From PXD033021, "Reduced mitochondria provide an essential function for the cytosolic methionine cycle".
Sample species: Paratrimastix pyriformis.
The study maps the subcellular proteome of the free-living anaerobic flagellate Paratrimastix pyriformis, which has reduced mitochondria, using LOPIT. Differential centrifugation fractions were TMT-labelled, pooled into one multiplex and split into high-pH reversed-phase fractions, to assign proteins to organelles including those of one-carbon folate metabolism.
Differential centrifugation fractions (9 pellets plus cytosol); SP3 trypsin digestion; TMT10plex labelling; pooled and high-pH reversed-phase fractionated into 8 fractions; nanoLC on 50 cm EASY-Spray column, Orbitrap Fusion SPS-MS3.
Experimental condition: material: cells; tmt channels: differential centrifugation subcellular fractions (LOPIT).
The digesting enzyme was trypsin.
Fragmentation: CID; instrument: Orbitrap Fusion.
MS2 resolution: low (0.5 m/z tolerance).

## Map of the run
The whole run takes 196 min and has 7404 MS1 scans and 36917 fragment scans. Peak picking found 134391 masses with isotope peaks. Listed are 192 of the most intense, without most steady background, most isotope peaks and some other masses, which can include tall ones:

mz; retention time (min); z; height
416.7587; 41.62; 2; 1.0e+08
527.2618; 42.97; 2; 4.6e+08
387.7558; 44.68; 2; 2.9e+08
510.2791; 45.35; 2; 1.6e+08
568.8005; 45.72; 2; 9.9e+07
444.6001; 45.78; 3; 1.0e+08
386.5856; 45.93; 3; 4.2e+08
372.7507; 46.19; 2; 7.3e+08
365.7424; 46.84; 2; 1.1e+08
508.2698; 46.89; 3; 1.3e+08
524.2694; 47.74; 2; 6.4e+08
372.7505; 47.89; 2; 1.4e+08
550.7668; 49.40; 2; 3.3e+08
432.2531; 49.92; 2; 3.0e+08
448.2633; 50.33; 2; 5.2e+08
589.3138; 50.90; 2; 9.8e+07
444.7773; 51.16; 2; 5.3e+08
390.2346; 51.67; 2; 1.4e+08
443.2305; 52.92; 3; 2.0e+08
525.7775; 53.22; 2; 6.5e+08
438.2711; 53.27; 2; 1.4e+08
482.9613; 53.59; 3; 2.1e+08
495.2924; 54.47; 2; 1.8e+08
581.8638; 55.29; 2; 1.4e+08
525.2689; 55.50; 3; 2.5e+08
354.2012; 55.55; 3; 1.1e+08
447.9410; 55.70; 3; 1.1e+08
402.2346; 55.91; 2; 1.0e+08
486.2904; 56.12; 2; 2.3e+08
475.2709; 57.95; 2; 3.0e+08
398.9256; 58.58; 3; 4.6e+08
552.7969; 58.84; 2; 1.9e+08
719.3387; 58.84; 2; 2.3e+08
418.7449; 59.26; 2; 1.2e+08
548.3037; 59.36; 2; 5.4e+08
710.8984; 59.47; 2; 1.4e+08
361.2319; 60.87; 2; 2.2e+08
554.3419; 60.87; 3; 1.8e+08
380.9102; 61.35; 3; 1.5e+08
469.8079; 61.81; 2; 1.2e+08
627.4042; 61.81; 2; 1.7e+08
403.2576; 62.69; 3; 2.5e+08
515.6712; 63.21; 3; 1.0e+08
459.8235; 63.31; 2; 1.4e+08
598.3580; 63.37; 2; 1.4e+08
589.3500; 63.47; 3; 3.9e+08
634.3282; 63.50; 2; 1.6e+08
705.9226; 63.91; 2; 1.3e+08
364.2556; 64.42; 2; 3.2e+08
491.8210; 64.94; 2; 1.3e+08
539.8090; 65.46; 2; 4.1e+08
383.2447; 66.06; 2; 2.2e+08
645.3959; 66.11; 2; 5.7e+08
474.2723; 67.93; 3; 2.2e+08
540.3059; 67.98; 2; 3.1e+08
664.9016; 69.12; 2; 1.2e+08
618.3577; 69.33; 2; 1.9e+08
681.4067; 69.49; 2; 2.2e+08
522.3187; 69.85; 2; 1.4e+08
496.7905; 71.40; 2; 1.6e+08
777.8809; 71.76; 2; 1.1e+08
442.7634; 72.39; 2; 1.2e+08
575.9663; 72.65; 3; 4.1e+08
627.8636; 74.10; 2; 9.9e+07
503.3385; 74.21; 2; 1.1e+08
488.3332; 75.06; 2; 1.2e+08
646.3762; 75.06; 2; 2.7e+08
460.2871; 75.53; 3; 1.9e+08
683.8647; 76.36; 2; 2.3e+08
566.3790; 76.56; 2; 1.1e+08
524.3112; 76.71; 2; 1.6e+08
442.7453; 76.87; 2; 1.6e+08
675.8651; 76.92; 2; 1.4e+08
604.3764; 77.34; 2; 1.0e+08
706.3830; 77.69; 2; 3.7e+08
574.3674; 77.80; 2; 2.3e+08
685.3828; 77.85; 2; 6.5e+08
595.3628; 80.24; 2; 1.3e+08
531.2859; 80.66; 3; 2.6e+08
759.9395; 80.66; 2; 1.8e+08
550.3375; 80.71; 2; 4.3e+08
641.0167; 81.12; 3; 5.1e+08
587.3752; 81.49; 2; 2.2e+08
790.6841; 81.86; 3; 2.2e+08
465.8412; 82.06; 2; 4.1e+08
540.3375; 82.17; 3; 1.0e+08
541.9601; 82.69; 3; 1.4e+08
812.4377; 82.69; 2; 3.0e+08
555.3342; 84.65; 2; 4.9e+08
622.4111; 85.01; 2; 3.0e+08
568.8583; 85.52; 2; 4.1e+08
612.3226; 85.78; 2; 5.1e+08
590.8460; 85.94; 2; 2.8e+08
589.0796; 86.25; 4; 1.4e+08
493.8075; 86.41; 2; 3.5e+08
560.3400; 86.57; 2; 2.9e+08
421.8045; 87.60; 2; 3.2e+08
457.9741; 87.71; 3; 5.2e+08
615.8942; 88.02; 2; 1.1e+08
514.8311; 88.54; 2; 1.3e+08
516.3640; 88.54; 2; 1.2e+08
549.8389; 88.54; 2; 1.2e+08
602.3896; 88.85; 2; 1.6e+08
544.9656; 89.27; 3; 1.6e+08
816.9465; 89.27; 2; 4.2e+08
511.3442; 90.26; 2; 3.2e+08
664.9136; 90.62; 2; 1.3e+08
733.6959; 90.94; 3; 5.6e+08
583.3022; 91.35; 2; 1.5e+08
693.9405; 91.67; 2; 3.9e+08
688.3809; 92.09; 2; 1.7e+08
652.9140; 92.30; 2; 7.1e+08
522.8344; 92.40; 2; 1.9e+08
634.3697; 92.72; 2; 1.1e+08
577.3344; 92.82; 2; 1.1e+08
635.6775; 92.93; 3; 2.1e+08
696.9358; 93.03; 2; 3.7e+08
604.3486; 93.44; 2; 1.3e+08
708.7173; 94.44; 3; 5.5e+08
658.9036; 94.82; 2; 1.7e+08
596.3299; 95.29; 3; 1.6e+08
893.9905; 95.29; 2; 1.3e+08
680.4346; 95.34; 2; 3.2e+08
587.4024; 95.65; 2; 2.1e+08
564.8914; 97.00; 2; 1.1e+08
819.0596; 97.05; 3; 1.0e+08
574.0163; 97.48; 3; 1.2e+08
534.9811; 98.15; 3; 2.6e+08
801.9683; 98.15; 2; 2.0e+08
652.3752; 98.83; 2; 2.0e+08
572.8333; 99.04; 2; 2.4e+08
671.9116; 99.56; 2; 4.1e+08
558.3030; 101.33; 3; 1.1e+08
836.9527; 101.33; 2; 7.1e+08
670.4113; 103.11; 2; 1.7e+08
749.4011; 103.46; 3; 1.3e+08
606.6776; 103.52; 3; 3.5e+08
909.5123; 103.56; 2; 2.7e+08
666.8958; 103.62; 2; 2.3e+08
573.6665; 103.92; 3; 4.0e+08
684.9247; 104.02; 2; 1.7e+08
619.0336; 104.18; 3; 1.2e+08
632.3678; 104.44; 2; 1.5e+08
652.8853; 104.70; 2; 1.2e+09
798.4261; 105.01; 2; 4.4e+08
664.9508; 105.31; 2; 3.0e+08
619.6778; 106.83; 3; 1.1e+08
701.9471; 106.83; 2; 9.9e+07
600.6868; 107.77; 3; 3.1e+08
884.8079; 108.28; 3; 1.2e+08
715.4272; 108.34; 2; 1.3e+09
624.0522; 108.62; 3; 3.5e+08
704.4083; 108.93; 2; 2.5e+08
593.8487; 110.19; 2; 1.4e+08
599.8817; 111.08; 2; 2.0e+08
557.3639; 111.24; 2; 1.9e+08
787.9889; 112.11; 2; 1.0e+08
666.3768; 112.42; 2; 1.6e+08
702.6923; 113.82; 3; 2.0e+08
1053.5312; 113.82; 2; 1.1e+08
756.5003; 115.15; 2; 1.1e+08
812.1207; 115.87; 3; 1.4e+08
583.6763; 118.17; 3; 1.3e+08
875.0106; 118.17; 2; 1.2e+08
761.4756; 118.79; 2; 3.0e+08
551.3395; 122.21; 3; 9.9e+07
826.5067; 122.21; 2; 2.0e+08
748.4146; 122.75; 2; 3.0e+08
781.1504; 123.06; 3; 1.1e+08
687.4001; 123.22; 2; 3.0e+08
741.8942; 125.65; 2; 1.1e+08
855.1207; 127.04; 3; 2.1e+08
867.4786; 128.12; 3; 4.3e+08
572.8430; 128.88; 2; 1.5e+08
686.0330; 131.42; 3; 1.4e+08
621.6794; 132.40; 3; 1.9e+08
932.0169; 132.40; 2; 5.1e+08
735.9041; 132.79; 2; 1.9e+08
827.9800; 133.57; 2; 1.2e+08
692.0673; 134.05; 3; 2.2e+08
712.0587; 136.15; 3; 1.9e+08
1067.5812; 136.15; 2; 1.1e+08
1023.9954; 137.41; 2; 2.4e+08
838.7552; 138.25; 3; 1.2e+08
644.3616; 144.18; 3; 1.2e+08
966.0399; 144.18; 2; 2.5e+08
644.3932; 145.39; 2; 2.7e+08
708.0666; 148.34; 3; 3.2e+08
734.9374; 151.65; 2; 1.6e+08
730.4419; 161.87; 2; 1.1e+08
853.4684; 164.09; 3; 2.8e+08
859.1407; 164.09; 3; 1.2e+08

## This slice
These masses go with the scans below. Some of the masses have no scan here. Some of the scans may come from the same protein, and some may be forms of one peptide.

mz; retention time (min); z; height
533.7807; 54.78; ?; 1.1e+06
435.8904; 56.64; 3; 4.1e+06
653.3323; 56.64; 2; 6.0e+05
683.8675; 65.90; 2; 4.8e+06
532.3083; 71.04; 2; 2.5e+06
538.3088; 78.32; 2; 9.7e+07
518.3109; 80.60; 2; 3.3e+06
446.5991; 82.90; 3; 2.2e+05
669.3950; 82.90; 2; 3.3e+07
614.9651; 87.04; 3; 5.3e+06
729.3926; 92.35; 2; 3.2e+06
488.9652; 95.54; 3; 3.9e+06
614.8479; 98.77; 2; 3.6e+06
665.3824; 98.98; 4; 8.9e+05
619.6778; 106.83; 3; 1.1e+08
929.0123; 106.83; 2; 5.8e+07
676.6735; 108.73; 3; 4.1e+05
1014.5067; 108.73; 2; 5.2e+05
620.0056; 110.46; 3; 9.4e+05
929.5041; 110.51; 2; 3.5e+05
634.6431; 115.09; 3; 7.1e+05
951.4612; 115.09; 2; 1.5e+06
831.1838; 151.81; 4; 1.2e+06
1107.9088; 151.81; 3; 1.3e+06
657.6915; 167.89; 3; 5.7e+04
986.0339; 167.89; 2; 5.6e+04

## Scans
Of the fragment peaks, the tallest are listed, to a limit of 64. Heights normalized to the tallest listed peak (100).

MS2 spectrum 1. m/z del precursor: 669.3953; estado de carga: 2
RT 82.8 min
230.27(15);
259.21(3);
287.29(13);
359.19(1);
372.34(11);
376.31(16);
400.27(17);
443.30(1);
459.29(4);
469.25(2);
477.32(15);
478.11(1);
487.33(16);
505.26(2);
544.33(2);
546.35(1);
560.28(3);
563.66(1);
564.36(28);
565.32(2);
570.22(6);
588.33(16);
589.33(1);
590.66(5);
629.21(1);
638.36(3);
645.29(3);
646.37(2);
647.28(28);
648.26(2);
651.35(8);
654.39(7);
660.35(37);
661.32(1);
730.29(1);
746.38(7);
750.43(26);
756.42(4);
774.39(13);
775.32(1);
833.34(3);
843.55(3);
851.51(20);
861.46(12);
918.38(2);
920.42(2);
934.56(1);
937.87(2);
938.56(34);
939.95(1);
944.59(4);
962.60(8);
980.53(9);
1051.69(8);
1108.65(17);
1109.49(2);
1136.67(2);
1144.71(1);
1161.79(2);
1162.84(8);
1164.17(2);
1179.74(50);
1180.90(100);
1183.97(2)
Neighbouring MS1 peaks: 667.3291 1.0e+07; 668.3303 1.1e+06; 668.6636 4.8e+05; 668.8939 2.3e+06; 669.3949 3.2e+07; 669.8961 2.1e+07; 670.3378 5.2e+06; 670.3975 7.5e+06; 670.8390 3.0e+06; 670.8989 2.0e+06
Sequences that fit:
1. (tmt)-GLSTWSTK(tmt), 99%
From: Aminomethyltransferase (PAPYR_11848, A0ABQ8U2Y0)
Labelled peaks: 259.21 (a1) | 287.29 (b1) | 372.34 (a2) | 376.31 (y1) | 400.27 (b2) | 477.32 (y2) | 487.33 (b3) | 560.28 (a4) | 564.36 (y3) | 565.32 (y3 13C) | 570.22 (b4-H2O) | 588.33 (b4) | 589.33 (b4 13C) | 660.35 (p-H2O^2) | 746.38 (a5) | 750.43 (y4) | 756.42 (b5-H2O) | 774.39 (b5) | 775.32 (b5 13C) | 843.55 (b6-H2O) | 851.51 (y5) | 861.46 (b6) | 938.56 (y6) | 944.59 (b7-H2O) | 962.60 (b7) | 1051.69 (y7)

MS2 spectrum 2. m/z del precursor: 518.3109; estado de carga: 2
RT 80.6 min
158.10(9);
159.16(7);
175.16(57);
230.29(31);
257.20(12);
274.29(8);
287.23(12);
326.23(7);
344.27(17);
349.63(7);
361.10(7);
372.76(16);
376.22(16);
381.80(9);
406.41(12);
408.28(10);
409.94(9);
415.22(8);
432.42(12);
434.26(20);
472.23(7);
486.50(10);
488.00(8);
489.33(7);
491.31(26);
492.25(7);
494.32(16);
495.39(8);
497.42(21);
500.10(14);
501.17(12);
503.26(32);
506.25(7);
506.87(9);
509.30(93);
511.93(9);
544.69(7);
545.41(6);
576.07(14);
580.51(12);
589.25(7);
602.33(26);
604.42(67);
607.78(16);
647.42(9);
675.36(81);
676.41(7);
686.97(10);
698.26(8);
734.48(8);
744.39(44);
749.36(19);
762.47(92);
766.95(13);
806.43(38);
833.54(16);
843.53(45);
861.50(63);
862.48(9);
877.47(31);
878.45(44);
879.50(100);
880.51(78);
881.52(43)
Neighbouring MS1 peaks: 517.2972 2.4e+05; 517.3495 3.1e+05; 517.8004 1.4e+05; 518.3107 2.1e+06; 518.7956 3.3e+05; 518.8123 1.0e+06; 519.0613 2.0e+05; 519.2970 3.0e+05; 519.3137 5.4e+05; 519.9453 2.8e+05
Sequences that fit:
1. (tmt)-GFGLASVR, 99%
From: Glycine C-acetyltransferase (PAPYR_2308, A0ABQ8UQ35)
Labelled peaks: 158.10 (y1-NH3) | 175.16 (y1) | 257.20 (y2-NH3) | 274.29 (y2) | 287.23 (b1) | 361.10 (y3) | 406.41 (a2) | 415.22 (y4-NH3) | 434.26 (b2) | 491.31 (b3) | 492.25 (b3 13C) | 509.30 (p-H2O^2) | 545.41 (y5) | 602.33 (y6) | 604.42 (b4) | 647.42 (a5) | 675.36 (b5) | 676.41 (b5 13C) | 734.48 (a6) | 744.39 (b6-H2O) | 749.36 (y7) | 762.47 (b6) | 833.54 (a7) | 843.53 (b7-H2O) | 861.50 (b7) | 862.48 (b7 13C)

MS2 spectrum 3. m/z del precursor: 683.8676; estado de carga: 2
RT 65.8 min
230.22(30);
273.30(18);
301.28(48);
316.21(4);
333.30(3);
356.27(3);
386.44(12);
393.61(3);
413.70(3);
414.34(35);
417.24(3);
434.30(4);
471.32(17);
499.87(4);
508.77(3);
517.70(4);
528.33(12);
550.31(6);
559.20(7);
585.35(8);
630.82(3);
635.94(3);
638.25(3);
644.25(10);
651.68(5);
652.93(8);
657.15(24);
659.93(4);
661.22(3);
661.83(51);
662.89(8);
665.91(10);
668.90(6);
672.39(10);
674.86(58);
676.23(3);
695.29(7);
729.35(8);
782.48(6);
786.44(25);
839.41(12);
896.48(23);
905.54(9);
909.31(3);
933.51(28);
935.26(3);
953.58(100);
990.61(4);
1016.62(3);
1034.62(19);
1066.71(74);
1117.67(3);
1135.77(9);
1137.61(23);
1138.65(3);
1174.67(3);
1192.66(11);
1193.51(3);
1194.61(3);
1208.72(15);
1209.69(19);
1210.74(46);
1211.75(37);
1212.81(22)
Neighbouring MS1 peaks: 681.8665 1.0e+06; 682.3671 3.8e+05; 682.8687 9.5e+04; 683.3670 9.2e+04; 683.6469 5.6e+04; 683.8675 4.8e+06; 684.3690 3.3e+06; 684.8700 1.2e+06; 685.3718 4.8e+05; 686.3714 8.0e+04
Sequences that fit:
1. (tmt)-ALGGGSGGFTTGR, 99%
From: Glycine C-acetyltransferase (PAPYR_2308, A0ABQ8UQ35)
Labelled peaks: 273.30 (a1) | 301.28 (b1) | 316.21 (y3-NH3) | 333.30 (y3) | 386.44 (a2) | 414.34 (b2) | 417.24 (y4-NH3) | 434.30 (y4) | 471.32 (b3) | 528.33 (b4) | 585.35 (b5) | 638.25 (y6) | 672.39 (b6) | 674.86 (p-H2O^2) | 695.29 (y7) | 729.35 (b7) | 782.48 (y8) | 786.44 (b8) | 839.41 (y9) | 896.48 (y10) | 905.54 (a9) | 933.51 (b9) | 953.58 (y11) | 1016.62 (b10-H2O) | 1034.62 (b10) | 1066.71 (y12) | 1117.67 (b11-H2O) | 1135.77 (b11) | 1174.67 (b12-H2O) | 1192.66 (b12) | 1193.51 (b12 13C)

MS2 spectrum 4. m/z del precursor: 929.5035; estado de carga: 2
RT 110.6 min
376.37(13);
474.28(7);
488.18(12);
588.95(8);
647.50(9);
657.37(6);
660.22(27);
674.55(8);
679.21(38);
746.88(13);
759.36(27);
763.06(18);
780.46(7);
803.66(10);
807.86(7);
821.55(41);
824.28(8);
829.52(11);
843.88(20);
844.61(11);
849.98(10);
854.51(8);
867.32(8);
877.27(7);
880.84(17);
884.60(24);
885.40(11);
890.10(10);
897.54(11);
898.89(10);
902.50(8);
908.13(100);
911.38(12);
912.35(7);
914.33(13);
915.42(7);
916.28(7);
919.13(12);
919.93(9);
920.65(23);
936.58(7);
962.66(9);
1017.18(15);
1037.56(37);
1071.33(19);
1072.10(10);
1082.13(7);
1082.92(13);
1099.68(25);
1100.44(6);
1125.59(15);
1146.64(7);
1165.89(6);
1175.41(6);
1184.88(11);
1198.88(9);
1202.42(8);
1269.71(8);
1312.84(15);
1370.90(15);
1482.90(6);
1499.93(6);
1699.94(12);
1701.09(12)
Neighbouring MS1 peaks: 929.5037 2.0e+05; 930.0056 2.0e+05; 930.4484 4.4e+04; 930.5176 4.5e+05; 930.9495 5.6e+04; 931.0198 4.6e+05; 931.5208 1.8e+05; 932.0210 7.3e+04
Sequences that fit:
1. (tmt)-EQ(deam)TAVYDFQGLK(tmt), 98%
From: Aminomethyltransferase (PAPYR_11848, A0ABQ8U2Y0)
Labelled peaks: 376.37 (y1) | 488.18 (b2) | 657.37 (y4-NH3) | 660.22 (b4) | 674.55 (y4) | 759.36 (b5) | 803.66 (y5-H2O) | 821.55 (y5) | 920.65 (p-H2O^2) | 936.58 (y6) | 1037.56 (b7) | 1099.68 (y7) | 1198.88 (y8) | 1269.71 (y9) | 1312.84 (b9) | 1370.90 (y10) | 1499.93 (y11)

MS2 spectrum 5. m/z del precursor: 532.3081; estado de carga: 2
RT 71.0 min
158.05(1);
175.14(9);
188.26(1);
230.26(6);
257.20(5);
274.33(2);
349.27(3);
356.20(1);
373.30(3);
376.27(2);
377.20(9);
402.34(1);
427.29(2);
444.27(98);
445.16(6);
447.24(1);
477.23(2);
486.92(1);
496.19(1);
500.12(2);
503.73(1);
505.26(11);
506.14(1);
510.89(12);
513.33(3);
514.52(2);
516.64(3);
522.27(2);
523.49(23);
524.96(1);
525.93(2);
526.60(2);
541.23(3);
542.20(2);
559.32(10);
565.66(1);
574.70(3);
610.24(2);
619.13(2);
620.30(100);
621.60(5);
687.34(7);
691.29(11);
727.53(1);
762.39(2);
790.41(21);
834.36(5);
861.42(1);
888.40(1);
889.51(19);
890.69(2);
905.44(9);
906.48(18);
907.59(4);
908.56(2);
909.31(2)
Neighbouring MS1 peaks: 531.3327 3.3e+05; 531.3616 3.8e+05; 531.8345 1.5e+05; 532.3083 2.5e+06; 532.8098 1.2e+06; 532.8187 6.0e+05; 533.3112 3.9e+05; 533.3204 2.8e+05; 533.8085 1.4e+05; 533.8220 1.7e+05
Sequences that fit:
1. (tmt)-FQN(deam)AVVR, 99%
From: Aminomethyltransferase (PAPYR_11848, A0ABQ8U2Y0)
Labelled peaks: 175.14 (y1) | 257.20 (y2-NH3) | 274.33 (y2) | 349.27 (a1) | 373.30 (y3) | 377.20 (b1) | 444.27 (y4) | 445.16 (y4 13C) | 505.26 (b2) | 506.14 (b2 13C) | 523.49 (p-H2O^2) | 541.23 (y5-H2O) | 559.32 (y5) | 620.30 (b3) | 687.34 (y6) | 691.29 (b4) | 790.41 (b5) | 889.51 (b6) | 890.69 (b6 13C)

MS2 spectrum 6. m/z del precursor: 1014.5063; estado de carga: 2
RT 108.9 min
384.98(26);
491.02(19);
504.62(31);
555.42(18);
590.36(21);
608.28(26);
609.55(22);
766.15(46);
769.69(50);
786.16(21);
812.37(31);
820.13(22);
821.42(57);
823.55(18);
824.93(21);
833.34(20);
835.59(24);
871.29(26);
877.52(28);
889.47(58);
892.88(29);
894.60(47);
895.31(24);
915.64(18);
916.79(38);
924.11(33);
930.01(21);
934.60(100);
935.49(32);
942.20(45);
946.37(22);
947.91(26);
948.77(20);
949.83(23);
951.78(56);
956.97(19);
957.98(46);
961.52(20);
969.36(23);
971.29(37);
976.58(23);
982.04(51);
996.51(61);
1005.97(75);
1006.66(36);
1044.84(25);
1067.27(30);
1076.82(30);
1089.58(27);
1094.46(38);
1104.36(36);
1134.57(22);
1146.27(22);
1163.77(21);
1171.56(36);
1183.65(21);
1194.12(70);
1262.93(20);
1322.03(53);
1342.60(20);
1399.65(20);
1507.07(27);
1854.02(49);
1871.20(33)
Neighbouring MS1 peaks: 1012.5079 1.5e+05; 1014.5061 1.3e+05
Sequences that fit:
1. (tmt)-YTNVNLAEQPFMSQ(deam)R, 90%
From: Aminomethyltransferase (PAPYR_11848, A0ABQ8U2Y0)
Labelled peaks: 590.36 (b3-H2O) | 608.28 (b3) | 766.15 (y6) | 821.42 (b5) | 877.52 (y7-NH3) | 894.60 (y7) | 934.60 (b6) | 935.49 (b6 13C) | 1005.97 (p-H2O^2) | 1094.46 (y9) | 1134.57 (b8) | 1262.93 (b9) | 1322.03 (y11) | 1507.07 (b11) | 1854.02 (b14)

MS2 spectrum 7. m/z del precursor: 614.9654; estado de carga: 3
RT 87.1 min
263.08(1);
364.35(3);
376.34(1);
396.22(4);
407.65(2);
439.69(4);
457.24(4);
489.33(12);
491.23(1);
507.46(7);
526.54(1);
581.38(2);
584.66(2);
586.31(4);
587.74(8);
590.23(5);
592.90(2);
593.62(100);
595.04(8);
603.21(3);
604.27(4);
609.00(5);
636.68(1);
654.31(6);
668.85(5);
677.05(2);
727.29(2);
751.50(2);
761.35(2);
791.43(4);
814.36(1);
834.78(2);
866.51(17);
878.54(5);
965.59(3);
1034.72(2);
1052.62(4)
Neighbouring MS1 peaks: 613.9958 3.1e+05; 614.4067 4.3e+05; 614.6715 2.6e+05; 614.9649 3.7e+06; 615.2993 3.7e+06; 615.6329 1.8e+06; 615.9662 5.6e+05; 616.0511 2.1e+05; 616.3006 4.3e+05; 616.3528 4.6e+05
Sequences that fit:
1. (tmt)-C(cam)TIFDVSHM(ox)GQFR, 99%
From: Aminomethyltransferase (PAPYR_11848, A0ABQ8U2Y0)
Labelled peaks: 396.22 (y6^2) | 439.69 (y7^2) | 489.33 (y8^2 or y4-H2O) | 507.46 (y4) | 595.04 (b8^2) | 604.27 (b3) | 609.00 (p-H2O^3) | 654.31 (y5) | 668.85 (b9^2) | 751.50 (b4) | 791.43 (y6) | 866.51 (b5) | 878.54 (y7) | 965.59 (b6) | 1052.62 (b7)

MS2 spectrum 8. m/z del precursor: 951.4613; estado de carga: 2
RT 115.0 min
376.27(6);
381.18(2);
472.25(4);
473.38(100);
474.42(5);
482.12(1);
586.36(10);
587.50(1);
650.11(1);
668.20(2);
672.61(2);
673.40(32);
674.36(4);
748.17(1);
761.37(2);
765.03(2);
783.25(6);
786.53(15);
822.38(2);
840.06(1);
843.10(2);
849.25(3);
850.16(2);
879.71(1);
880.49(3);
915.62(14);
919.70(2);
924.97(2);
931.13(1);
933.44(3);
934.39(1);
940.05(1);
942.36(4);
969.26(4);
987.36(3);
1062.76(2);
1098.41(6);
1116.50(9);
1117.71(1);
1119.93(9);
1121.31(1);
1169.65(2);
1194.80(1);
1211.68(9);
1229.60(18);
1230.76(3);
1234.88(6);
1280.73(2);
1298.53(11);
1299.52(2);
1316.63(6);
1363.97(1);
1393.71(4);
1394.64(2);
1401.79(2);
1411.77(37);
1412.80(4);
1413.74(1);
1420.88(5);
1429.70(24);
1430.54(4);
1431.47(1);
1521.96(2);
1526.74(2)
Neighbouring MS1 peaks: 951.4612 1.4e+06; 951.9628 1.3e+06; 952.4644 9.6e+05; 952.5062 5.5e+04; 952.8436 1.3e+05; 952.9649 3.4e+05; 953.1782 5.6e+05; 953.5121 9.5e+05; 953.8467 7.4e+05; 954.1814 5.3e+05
Sequences that fit:
1. C(cam)GYTGEDGFEISIPK(tmt), 99%
From: Aminomethyltransferase (PAPYR_11848, A0ABQ8U2Y0)
Labelled peaks: 376.27 (y1) | 381.18 (b3) | 473.38 (y2) | 474.42 (y2 13C) | 586.36 (y3) | 587.50 (y3 13C) | 673.40 (y4) | 674.36 (y4 13C) | 783.25 (b7) | 786.53 (y5) | 915.62 (y6) | 969.26 (b9-H2O) | 987.36 (b9) | 1062.76 (y7) | 1098.41 (b10-H2O) | 1116.50 (b10) | 1119.93 (y8) | 1211.68 (b11-H2O) | 1229.60 (b11) | 1230.76 (b11 13C) | 1234.88 (y9) | 1298.53 (b12-H2O) | 1299.52 (b12-H2O 13C) | 1316.63 (b12) | 1411.77 (b13-H2O) | 1412.80 (b13-H2O 13C) | 1420.88 (y11) | 1429.70 (b13) | 1430.54 (b13 13C) | 1521.96 (y12)

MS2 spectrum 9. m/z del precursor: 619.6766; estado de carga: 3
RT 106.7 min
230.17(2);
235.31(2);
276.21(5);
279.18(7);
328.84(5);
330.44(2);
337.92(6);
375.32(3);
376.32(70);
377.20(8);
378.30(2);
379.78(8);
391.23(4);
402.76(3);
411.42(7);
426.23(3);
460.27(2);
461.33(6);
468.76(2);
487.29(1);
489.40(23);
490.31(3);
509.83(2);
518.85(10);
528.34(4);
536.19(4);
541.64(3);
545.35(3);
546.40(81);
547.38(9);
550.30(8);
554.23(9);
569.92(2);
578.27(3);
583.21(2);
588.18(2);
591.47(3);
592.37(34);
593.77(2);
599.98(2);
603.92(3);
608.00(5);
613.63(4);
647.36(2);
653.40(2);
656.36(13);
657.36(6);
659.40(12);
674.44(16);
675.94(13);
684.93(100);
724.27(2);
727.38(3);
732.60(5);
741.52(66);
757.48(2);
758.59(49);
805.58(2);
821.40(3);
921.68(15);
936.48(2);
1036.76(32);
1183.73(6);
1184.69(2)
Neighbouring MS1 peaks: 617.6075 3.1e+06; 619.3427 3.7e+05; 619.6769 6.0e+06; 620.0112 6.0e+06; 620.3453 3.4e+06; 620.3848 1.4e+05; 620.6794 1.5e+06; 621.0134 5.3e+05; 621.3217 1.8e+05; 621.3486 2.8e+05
Compared with scan 4, the neutral mass is about 0.98 Da lighter. Recurring here: that scan's y1, y4, y5 and y6.
Sequences that fit:
1. (tmt)-EQTAVYDFQGLK(tmt), 99%
From: Aminomethyltransferase (PAPYR_11848, A0ABQ8U2Y0)
Labelled peaks: 337.92 (y4^2) | 376.32 (y1) | 377.20 (y1 13C) | 379.78 (b5^2) | 411.42 (y5^2) | 461.33 (b6^2) | 468.76 (y6^2) | 487.29 (b2) | 489.40 (y2) | 490.31 (y2 13C) | 518.85 (b7^2) | 546.40 (y3) | 547.38 (y3 13C) | 550.30 (y7^2) | 592.37 (b8^2) | 647.36 (b9-H2O^2) | 656.36 (b9^2) | 659.40 (b4) | 674.44 (y4) | 675.94 (b10-H2O^2) | 684.93 (b10^2) | 741.52 (b11^2) | 758.59 (b5) | 821.40 (y5) | 921.68 (b6) | 936.48 (y6) | 1183.73 (b8) | 1184.69 (b8 13C)

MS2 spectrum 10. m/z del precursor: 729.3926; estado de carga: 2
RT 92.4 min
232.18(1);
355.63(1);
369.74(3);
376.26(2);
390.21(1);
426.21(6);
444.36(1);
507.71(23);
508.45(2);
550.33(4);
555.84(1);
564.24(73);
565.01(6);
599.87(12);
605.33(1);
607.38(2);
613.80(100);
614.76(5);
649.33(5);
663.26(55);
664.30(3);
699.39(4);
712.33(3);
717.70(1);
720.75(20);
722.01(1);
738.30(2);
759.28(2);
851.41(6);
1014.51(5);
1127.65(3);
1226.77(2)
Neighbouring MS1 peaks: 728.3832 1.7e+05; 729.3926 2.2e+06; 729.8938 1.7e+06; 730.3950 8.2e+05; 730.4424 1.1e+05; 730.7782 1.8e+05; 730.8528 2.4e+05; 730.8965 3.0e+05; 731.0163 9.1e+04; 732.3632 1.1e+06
Sequences that fit:
1. (tmt)-C(cam)PNHLYLVVN, 99%
From: Aminomethyltransferase (PAPYR_11848, A0ABQ8U2Y0)
Labelled peaks: 232.18 (y2) | 390.21 (b1) | 444.36 (y4) | 507.71 (b6^2) | 564.24 (b7^2) | 613.80 (b8^2) | 663.26 (b9^2) | 720.75 (p-H2O^2) | 738.30 (b4) | 851.41 (b5) | 1014.51 (b6) | 1127.65 (b7) | 1226.77 (b8)

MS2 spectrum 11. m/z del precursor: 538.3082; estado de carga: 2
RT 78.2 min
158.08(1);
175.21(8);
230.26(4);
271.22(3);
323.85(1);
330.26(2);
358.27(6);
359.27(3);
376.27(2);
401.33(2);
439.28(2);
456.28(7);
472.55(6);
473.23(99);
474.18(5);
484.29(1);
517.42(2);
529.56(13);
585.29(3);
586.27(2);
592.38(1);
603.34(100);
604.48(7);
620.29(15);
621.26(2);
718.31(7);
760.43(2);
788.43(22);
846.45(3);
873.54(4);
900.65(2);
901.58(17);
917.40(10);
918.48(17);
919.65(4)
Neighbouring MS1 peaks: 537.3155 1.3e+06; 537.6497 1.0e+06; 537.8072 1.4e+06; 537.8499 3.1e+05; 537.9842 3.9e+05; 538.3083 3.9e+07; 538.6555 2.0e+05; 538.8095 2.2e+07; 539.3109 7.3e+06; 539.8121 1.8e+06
Sequences that fit:
1. (tmt)-QDFPALR, 99%
From: Aminomethyltransferase (PAPYR_11848, A0ABQ8U2Y0)
Labelled peaks: 175.21 (y1) | 271.22 (y2-NH3) | 330.26 (a1) | 358.27 (b1) | 359.27 (y3) | 439.28 (y4-NH3) | 473.23 (b2) | 474.18 (b2 13C) | 529.56 (p-H2O^2) | 585.29 (y5-H2O) | 603.34 (y5) | 604.48 (y5 13C) | 620.29 (b3) | 621.26 (b3 13C) | 718.31 (y6) | 788.43 (b5) | 873.54 (a6) | 901.58 (b6)

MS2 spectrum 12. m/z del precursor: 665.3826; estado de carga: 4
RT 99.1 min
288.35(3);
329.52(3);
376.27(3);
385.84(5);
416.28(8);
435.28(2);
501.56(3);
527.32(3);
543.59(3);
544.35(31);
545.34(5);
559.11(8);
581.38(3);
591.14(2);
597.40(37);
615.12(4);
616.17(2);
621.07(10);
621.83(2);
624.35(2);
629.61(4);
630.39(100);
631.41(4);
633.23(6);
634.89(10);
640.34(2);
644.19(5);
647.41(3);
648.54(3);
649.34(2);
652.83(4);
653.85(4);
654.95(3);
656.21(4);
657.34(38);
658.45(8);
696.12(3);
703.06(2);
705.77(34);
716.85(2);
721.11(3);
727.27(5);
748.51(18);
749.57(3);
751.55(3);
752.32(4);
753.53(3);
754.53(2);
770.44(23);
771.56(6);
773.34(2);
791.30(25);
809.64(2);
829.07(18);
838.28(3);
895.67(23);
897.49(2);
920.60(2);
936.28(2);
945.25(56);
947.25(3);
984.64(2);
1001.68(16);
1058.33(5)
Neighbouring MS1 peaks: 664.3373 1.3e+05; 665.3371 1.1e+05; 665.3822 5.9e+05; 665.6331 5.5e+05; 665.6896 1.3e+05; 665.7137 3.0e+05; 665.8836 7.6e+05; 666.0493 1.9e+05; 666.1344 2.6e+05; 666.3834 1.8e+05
Sequences that fit:
1. (tmt)-K(tmt)RQEQGGFLGDDVILQQIR, 95%
From: Aminomethyltransferase (PAPYR_11848, A0ABQ8U2Y0)
Labelled peaks: 288.35 (y2) | 416.28 (y3) | 527.32 (y4-NH3) | 544.35 (y4) | 545.34 (y4 13C) | 597.40 (b12^3) | 630.39 (b13^3) | 657.34 (y5) | 658.45 (y5 13C) | 705.77 (b15^3) | 748.51 (b16^3) | 770.44 (y6) | 771.56 (y6 13C) | 791.30 (b17^3) | 829.07 (b11-H2O^2 or b18^3) | 895.67 (b12^2) | 945.25 (b13^2) | 1001.68 (b14^2) | 1058.33 (b15^2)

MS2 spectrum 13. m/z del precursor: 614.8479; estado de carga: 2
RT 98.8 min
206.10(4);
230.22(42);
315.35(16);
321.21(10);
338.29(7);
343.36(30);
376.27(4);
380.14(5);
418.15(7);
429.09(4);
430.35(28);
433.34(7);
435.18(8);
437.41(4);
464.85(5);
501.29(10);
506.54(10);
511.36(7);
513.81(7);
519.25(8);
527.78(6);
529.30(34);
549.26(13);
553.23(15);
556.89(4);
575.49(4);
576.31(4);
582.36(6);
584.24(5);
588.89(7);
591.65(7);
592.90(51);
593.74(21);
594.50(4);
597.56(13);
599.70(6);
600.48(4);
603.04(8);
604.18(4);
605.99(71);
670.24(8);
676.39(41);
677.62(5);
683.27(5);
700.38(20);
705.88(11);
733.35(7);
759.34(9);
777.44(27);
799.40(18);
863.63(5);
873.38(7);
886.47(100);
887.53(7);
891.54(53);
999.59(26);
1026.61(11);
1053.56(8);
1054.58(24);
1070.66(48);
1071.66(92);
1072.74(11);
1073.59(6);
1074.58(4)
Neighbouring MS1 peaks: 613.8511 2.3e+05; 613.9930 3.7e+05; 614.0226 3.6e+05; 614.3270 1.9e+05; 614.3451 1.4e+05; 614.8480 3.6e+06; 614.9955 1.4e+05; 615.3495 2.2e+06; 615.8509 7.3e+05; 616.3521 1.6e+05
Sequences that fit:
1. (tmt)-LSVFTNYR, 99%
From: Aminomethyltransferase (PAPYR_11848, A0ABQ8U2Y0)
Labelled peaks: 315.35 (a1) | 321.21 (y2-NH3) | 338.29 (y2) | 343.36 (b1) | 430.35 (b2) | 435.18 (y3-NH3) | 501.29 (a3) | 511.36 (b3-H2O) | 529.30 (b3) | 553.23 (y4) | 605.99 (p-H2O^2) | 676.39 (b4) | 683.27 (y5-NH3) | 700.38 (y5) | 777.44 (b5) | 799.40 (y6) | 886.47 (y7) | 887.53 (y7 13C) | 891.54 (b6) | 1026.61 (a7) | 1054.58 (b7)

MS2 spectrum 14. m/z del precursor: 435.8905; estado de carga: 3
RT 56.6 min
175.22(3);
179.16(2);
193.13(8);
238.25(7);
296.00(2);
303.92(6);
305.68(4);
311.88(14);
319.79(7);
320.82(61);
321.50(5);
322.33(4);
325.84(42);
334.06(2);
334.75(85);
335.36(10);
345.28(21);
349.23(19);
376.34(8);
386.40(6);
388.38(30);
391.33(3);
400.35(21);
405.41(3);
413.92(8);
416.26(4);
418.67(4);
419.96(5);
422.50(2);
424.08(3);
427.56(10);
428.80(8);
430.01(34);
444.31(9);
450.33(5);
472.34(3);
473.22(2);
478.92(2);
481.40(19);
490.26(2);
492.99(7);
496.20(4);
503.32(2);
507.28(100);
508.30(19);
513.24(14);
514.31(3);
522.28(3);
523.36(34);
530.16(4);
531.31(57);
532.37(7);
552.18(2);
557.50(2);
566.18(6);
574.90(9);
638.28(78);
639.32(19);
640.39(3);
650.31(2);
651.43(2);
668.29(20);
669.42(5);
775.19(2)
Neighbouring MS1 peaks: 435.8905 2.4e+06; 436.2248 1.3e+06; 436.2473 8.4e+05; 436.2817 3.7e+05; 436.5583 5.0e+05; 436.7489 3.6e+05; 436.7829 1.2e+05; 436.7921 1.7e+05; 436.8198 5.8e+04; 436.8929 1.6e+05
Sequences that fit:
1. (tmt)-DVSHMGQFR, 99%
From: Aminomethyltransferase (PAPYR_11848, A0ABQ8U2Y0)
Labelled peaks: 175.22 (y1) | 319.79 (y5^2) | 325.84 (b4-H2O^2) | 334.75 (b4^2) | 345.28 (b1) | 388.38 (y6^2) | 400.35 (b5^2) | 416.26 (a2) | 430.01 (p-H2O^3) | 444.31 (b2) | 450.33 (y3) | 481.40 (y8^2) | 507.28 (y4) | 508.30 (y4 13C) | 513.24 (b3-H2O) | 514.31 (b3-H2O 13C) | 531.31 (b3) | 532.37 (b3 13C) | 638.28 (y5) | 639.32 (y5 13C) | 650.31 (b4-H2O) | 668.29 (b4) | 669.42 (b4 13C)

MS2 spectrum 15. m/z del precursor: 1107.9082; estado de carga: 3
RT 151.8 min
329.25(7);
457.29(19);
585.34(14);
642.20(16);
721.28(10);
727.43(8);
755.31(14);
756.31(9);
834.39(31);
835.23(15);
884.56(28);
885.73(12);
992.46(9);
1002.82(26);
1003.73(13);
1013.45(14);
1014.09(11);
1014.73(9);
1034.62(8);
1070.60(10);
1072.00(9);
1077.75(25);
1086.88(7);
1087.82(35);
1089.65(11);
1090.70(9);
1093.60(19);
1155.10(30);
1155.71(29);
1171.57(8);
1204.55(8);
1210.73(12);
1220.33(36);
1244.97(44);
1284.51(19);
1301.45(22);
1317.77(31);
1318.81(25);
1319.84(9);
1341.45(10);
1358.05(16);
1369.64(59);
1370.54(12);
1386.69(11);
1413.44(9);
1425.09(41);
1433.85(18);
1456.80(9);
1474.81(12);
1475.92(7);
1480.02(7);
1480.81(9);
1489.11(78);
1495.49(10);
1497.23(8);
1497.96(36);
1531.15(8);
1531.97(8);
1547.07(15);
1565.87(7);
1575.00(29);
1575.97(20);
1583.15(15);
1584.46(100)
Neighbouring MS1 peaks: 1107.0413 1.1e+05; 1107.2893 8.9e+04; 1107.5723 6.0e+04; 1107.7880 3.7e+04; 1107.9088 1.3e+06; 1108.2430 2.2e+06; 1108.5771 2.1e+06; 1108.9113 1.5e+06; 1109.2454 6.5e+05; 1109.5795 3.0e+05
Sequences that fit:
1. (tmt)-VQQGLEEGTFGVTC(cam)LRPDAAEILGAFASR, 99%
From: Uncharacterized protein (PAPYR_9182, A0ABQ8U935)
Labelled peaks: 329.25 (b1) | 457.29 (b2) | 585.34 (b3) | 642.20 (b4) | 721.28 (y7) | 727.43 (a5) | 755.31 (b5) | 834.39 (y8) | 835.23 (y8 13C) | 884.56 (b6) | 885.73 (b6 13C) | 1002.82 (y19^2) | 1013.45 (b7) | 1034.62 (y10) | 1070.60 (b8) | 1155.10 (y22^2) | 1171.57 (b9) | 1210.73 (y23-H2O^2) | 1244.97 (b21^2) | 1284.51 (y24^2) | 1301.45 (b22^2) | 1317.77 (y13) | 1358.05 (b23^2) | 1369.64 (y26^2) | 1386.69 (b24^2) | 1456.80 (b12-H2O or y14-NH3) | 1474.81 (b12) | 1475.92 (b12 13C) | 1495.49 (b26^2) | 1497.23 (y28^2) | 1531.15 (b27^2)

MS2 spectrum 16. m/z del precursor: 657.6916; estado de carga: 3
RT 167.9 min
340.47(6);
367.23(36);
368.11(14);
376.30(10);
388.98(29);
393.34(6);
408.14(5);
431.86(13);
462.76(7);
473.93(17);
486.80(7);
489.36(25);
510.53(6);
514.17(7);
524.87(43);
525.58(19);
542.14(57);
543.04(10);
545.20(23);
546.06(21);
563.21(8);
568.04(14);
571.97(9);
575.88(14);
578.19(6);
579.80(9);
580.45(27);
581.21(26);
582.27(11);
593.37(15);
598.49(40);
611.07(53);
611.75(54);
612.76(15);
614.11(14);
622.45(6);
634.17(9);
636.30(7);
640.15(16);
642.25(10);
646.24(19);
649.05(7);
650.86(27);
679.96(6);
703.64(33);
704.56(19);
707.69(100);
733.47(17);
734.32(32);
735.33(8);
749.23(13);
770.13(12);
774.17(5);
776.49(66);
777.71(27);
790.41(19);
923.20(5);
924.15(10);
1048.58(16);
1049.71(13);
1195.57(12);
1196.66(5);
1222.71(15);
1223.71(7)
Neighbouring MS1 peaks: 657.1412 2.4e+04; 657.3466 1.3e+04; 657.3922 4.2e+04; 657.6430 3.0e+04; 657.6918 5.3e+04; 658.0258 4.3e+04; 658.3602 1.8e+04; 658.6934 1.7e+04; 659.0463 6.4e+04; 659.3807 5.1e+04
Sequences that fit:
1. (tmt)-YLENLDAFPPLFFR, 99%
From: Uncharacterized protein (PAPYR_9496, A0ABQ8U8A0)
Labelled peaks: 340.47 (y5^2) | 388.98 (y6^2) | 393.34 (b1) | 524.87 (b7^2) | 598.49 (b8^2) | 611.75 (y10^2) | 733.47 (y12^2) | 749.23 (b4) | 776.49 (y6) | 790.41 (y13^2) | 1048.58 (b7) | 1049.71 (b7 13C) | 1195.57 (b8) | 1196.66 (b8 13C) | 1222.71 (y10) | 1223.71 (y10 13C)

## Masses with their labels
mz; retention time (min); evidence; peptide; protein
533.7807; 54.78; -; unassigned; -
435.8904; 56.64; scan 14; (tmt)-DVSHMGQFR; Aminomethyltransferase (A0ABQ8U2Y0)
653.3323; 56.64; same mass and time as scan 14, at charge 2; (tmt)-DVSHMGQFR; Aminomethyltransferase (A0ABQ8U2Y0)
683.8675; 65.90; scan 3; (tmt)-ALGGGSGGFTTGR; Glycine C-acetyltransferase (A0ABQ8UQ35)
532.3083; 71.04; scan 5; (tmt)-FQN(deam)AVVR; Aminomethyltransferase (A0ABQ8U2Y0)
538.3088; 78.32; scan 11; (tmt)-QDFPALR; Aminomethyltransferase (A0ABQ8U2Y0)
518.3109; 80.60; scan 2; (tmt)-GFGLASVR; Glycine C-acetyltransferase (A0ABQ8UQ35)
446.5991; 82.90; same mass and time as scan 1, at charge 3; (tmt)-GLSTWSTK(tmt); Aminomethyltransferase (A0ABQ8U2Y0)
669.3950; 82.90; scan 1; (tmt)-GLSTWSTK(tmt); Aminomethyltransferase (A0ABQ8U2Y0)
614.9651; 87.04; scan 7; (tmt)-C(cam)TIFDVSHM(ox)GQFR; Aminomethyltransferase (A0ABQ8U2Y0)
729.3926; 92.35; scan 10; (tmt)-C(cam)PNHLYLVVN; Aminomethyltransferase (A0ABQ8U2Y0)
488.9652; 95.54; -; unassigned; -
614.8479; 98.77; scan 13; (tmt)-LSVFTNYR; Aminomethyltransferase (A0ABQ8U2Y0)
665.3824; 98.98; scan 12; (tmt)-K(tmt)RQEQGGFLGDDVILQQIR; Aminomethyltransferase (A0ABQ8U2Y0)
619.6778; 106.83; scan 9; (tmt)-EQTAVYDFQGLK(tmt); Aminomethyltransferase (A0ABQ8U2Y0)
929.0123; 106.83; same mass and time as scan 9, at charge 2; (tmt)-EQTAVYDFQGLK(tmt); Aminomethyltransferase (A0ABQ8U2Y0)
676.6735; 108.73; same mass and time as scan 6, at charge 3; (tmt)-YTNVNLAEQPFMSQ(deam)R; Aminomethyltransferase (A0ABQ8U2Y0)
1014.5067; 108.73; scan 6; (tmt)-YTNVNLAEQPFMSQ(deam)R; Aminomethyltransferase (A0ABQ8U2Y0)
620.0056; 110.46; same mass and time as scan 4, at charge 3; (tmt)-EQ(deam)TAVYDFQGLK(tmt); Aminomethyltransferase (A0ABQ8U2Y0)
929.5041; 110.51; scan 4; (tmt)-EQ(deam)TAVYDFQGLK(tmt); Aminomethyltransferase (A0ABQ8U2Y0)
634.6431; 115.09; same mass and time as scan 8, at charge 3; C(cam)GYTGEDGFEISIPK(tmt); Aminomethyltransferase (A0ABQ8U2Y0)
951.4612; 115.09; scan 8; C(cam)GYTGEDGFEISIPK(tmt); Aminomethyltransferase (A0ABQ8U2Y0)
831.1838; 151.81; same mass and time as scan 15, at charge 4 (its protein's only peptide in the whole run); (tmt)-VQQGLEEGTFGVTC(cam)LRPDAAEILGAFASR; Uncharacterized protein (A0ABQ8U935) (rests on one peptide)
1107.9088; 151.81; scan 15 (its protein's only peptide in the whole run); (tmt)-VQQGLEEGTFGVTC(cam)LRPDAAEILGAFASR; Uncharacterized protein (A0ABQ8U935) (rests on one peptide)
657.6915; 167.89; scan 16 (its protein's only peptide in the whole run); (tmt)-YLENLDAFPPLFFR; Uncharacterized protein (A0ABQ8U8A0) (rests on one peptide)
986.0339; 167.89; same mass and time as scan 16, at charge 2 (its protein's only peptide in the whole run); (tmt)-YLENLDAFPPLFFR; Uncharacterized protein (A0ABQ8U8A0) (rests on one peptide)

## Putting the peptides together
- Scans 1, 4, 5, 6, 7, 8, 9, 10, 11, 12, 13 and 14: 11 peptides of Aminomethyltransferase (PAPYR_11848, A0ABQ8U2Y0). These scans cover residues 116-128, 148-163, 175-184, 204-210, 235-249, 263-277, 335-353, 375-386 and 428-434 of its 459 residues.
- Scans 2 and 3: 2 peptides of Glycine C-acetyltransferase (PAPYR_2308, A0ABQ8UQ35). These scans cover residues 73-80 and 243-255 of its 400 residues.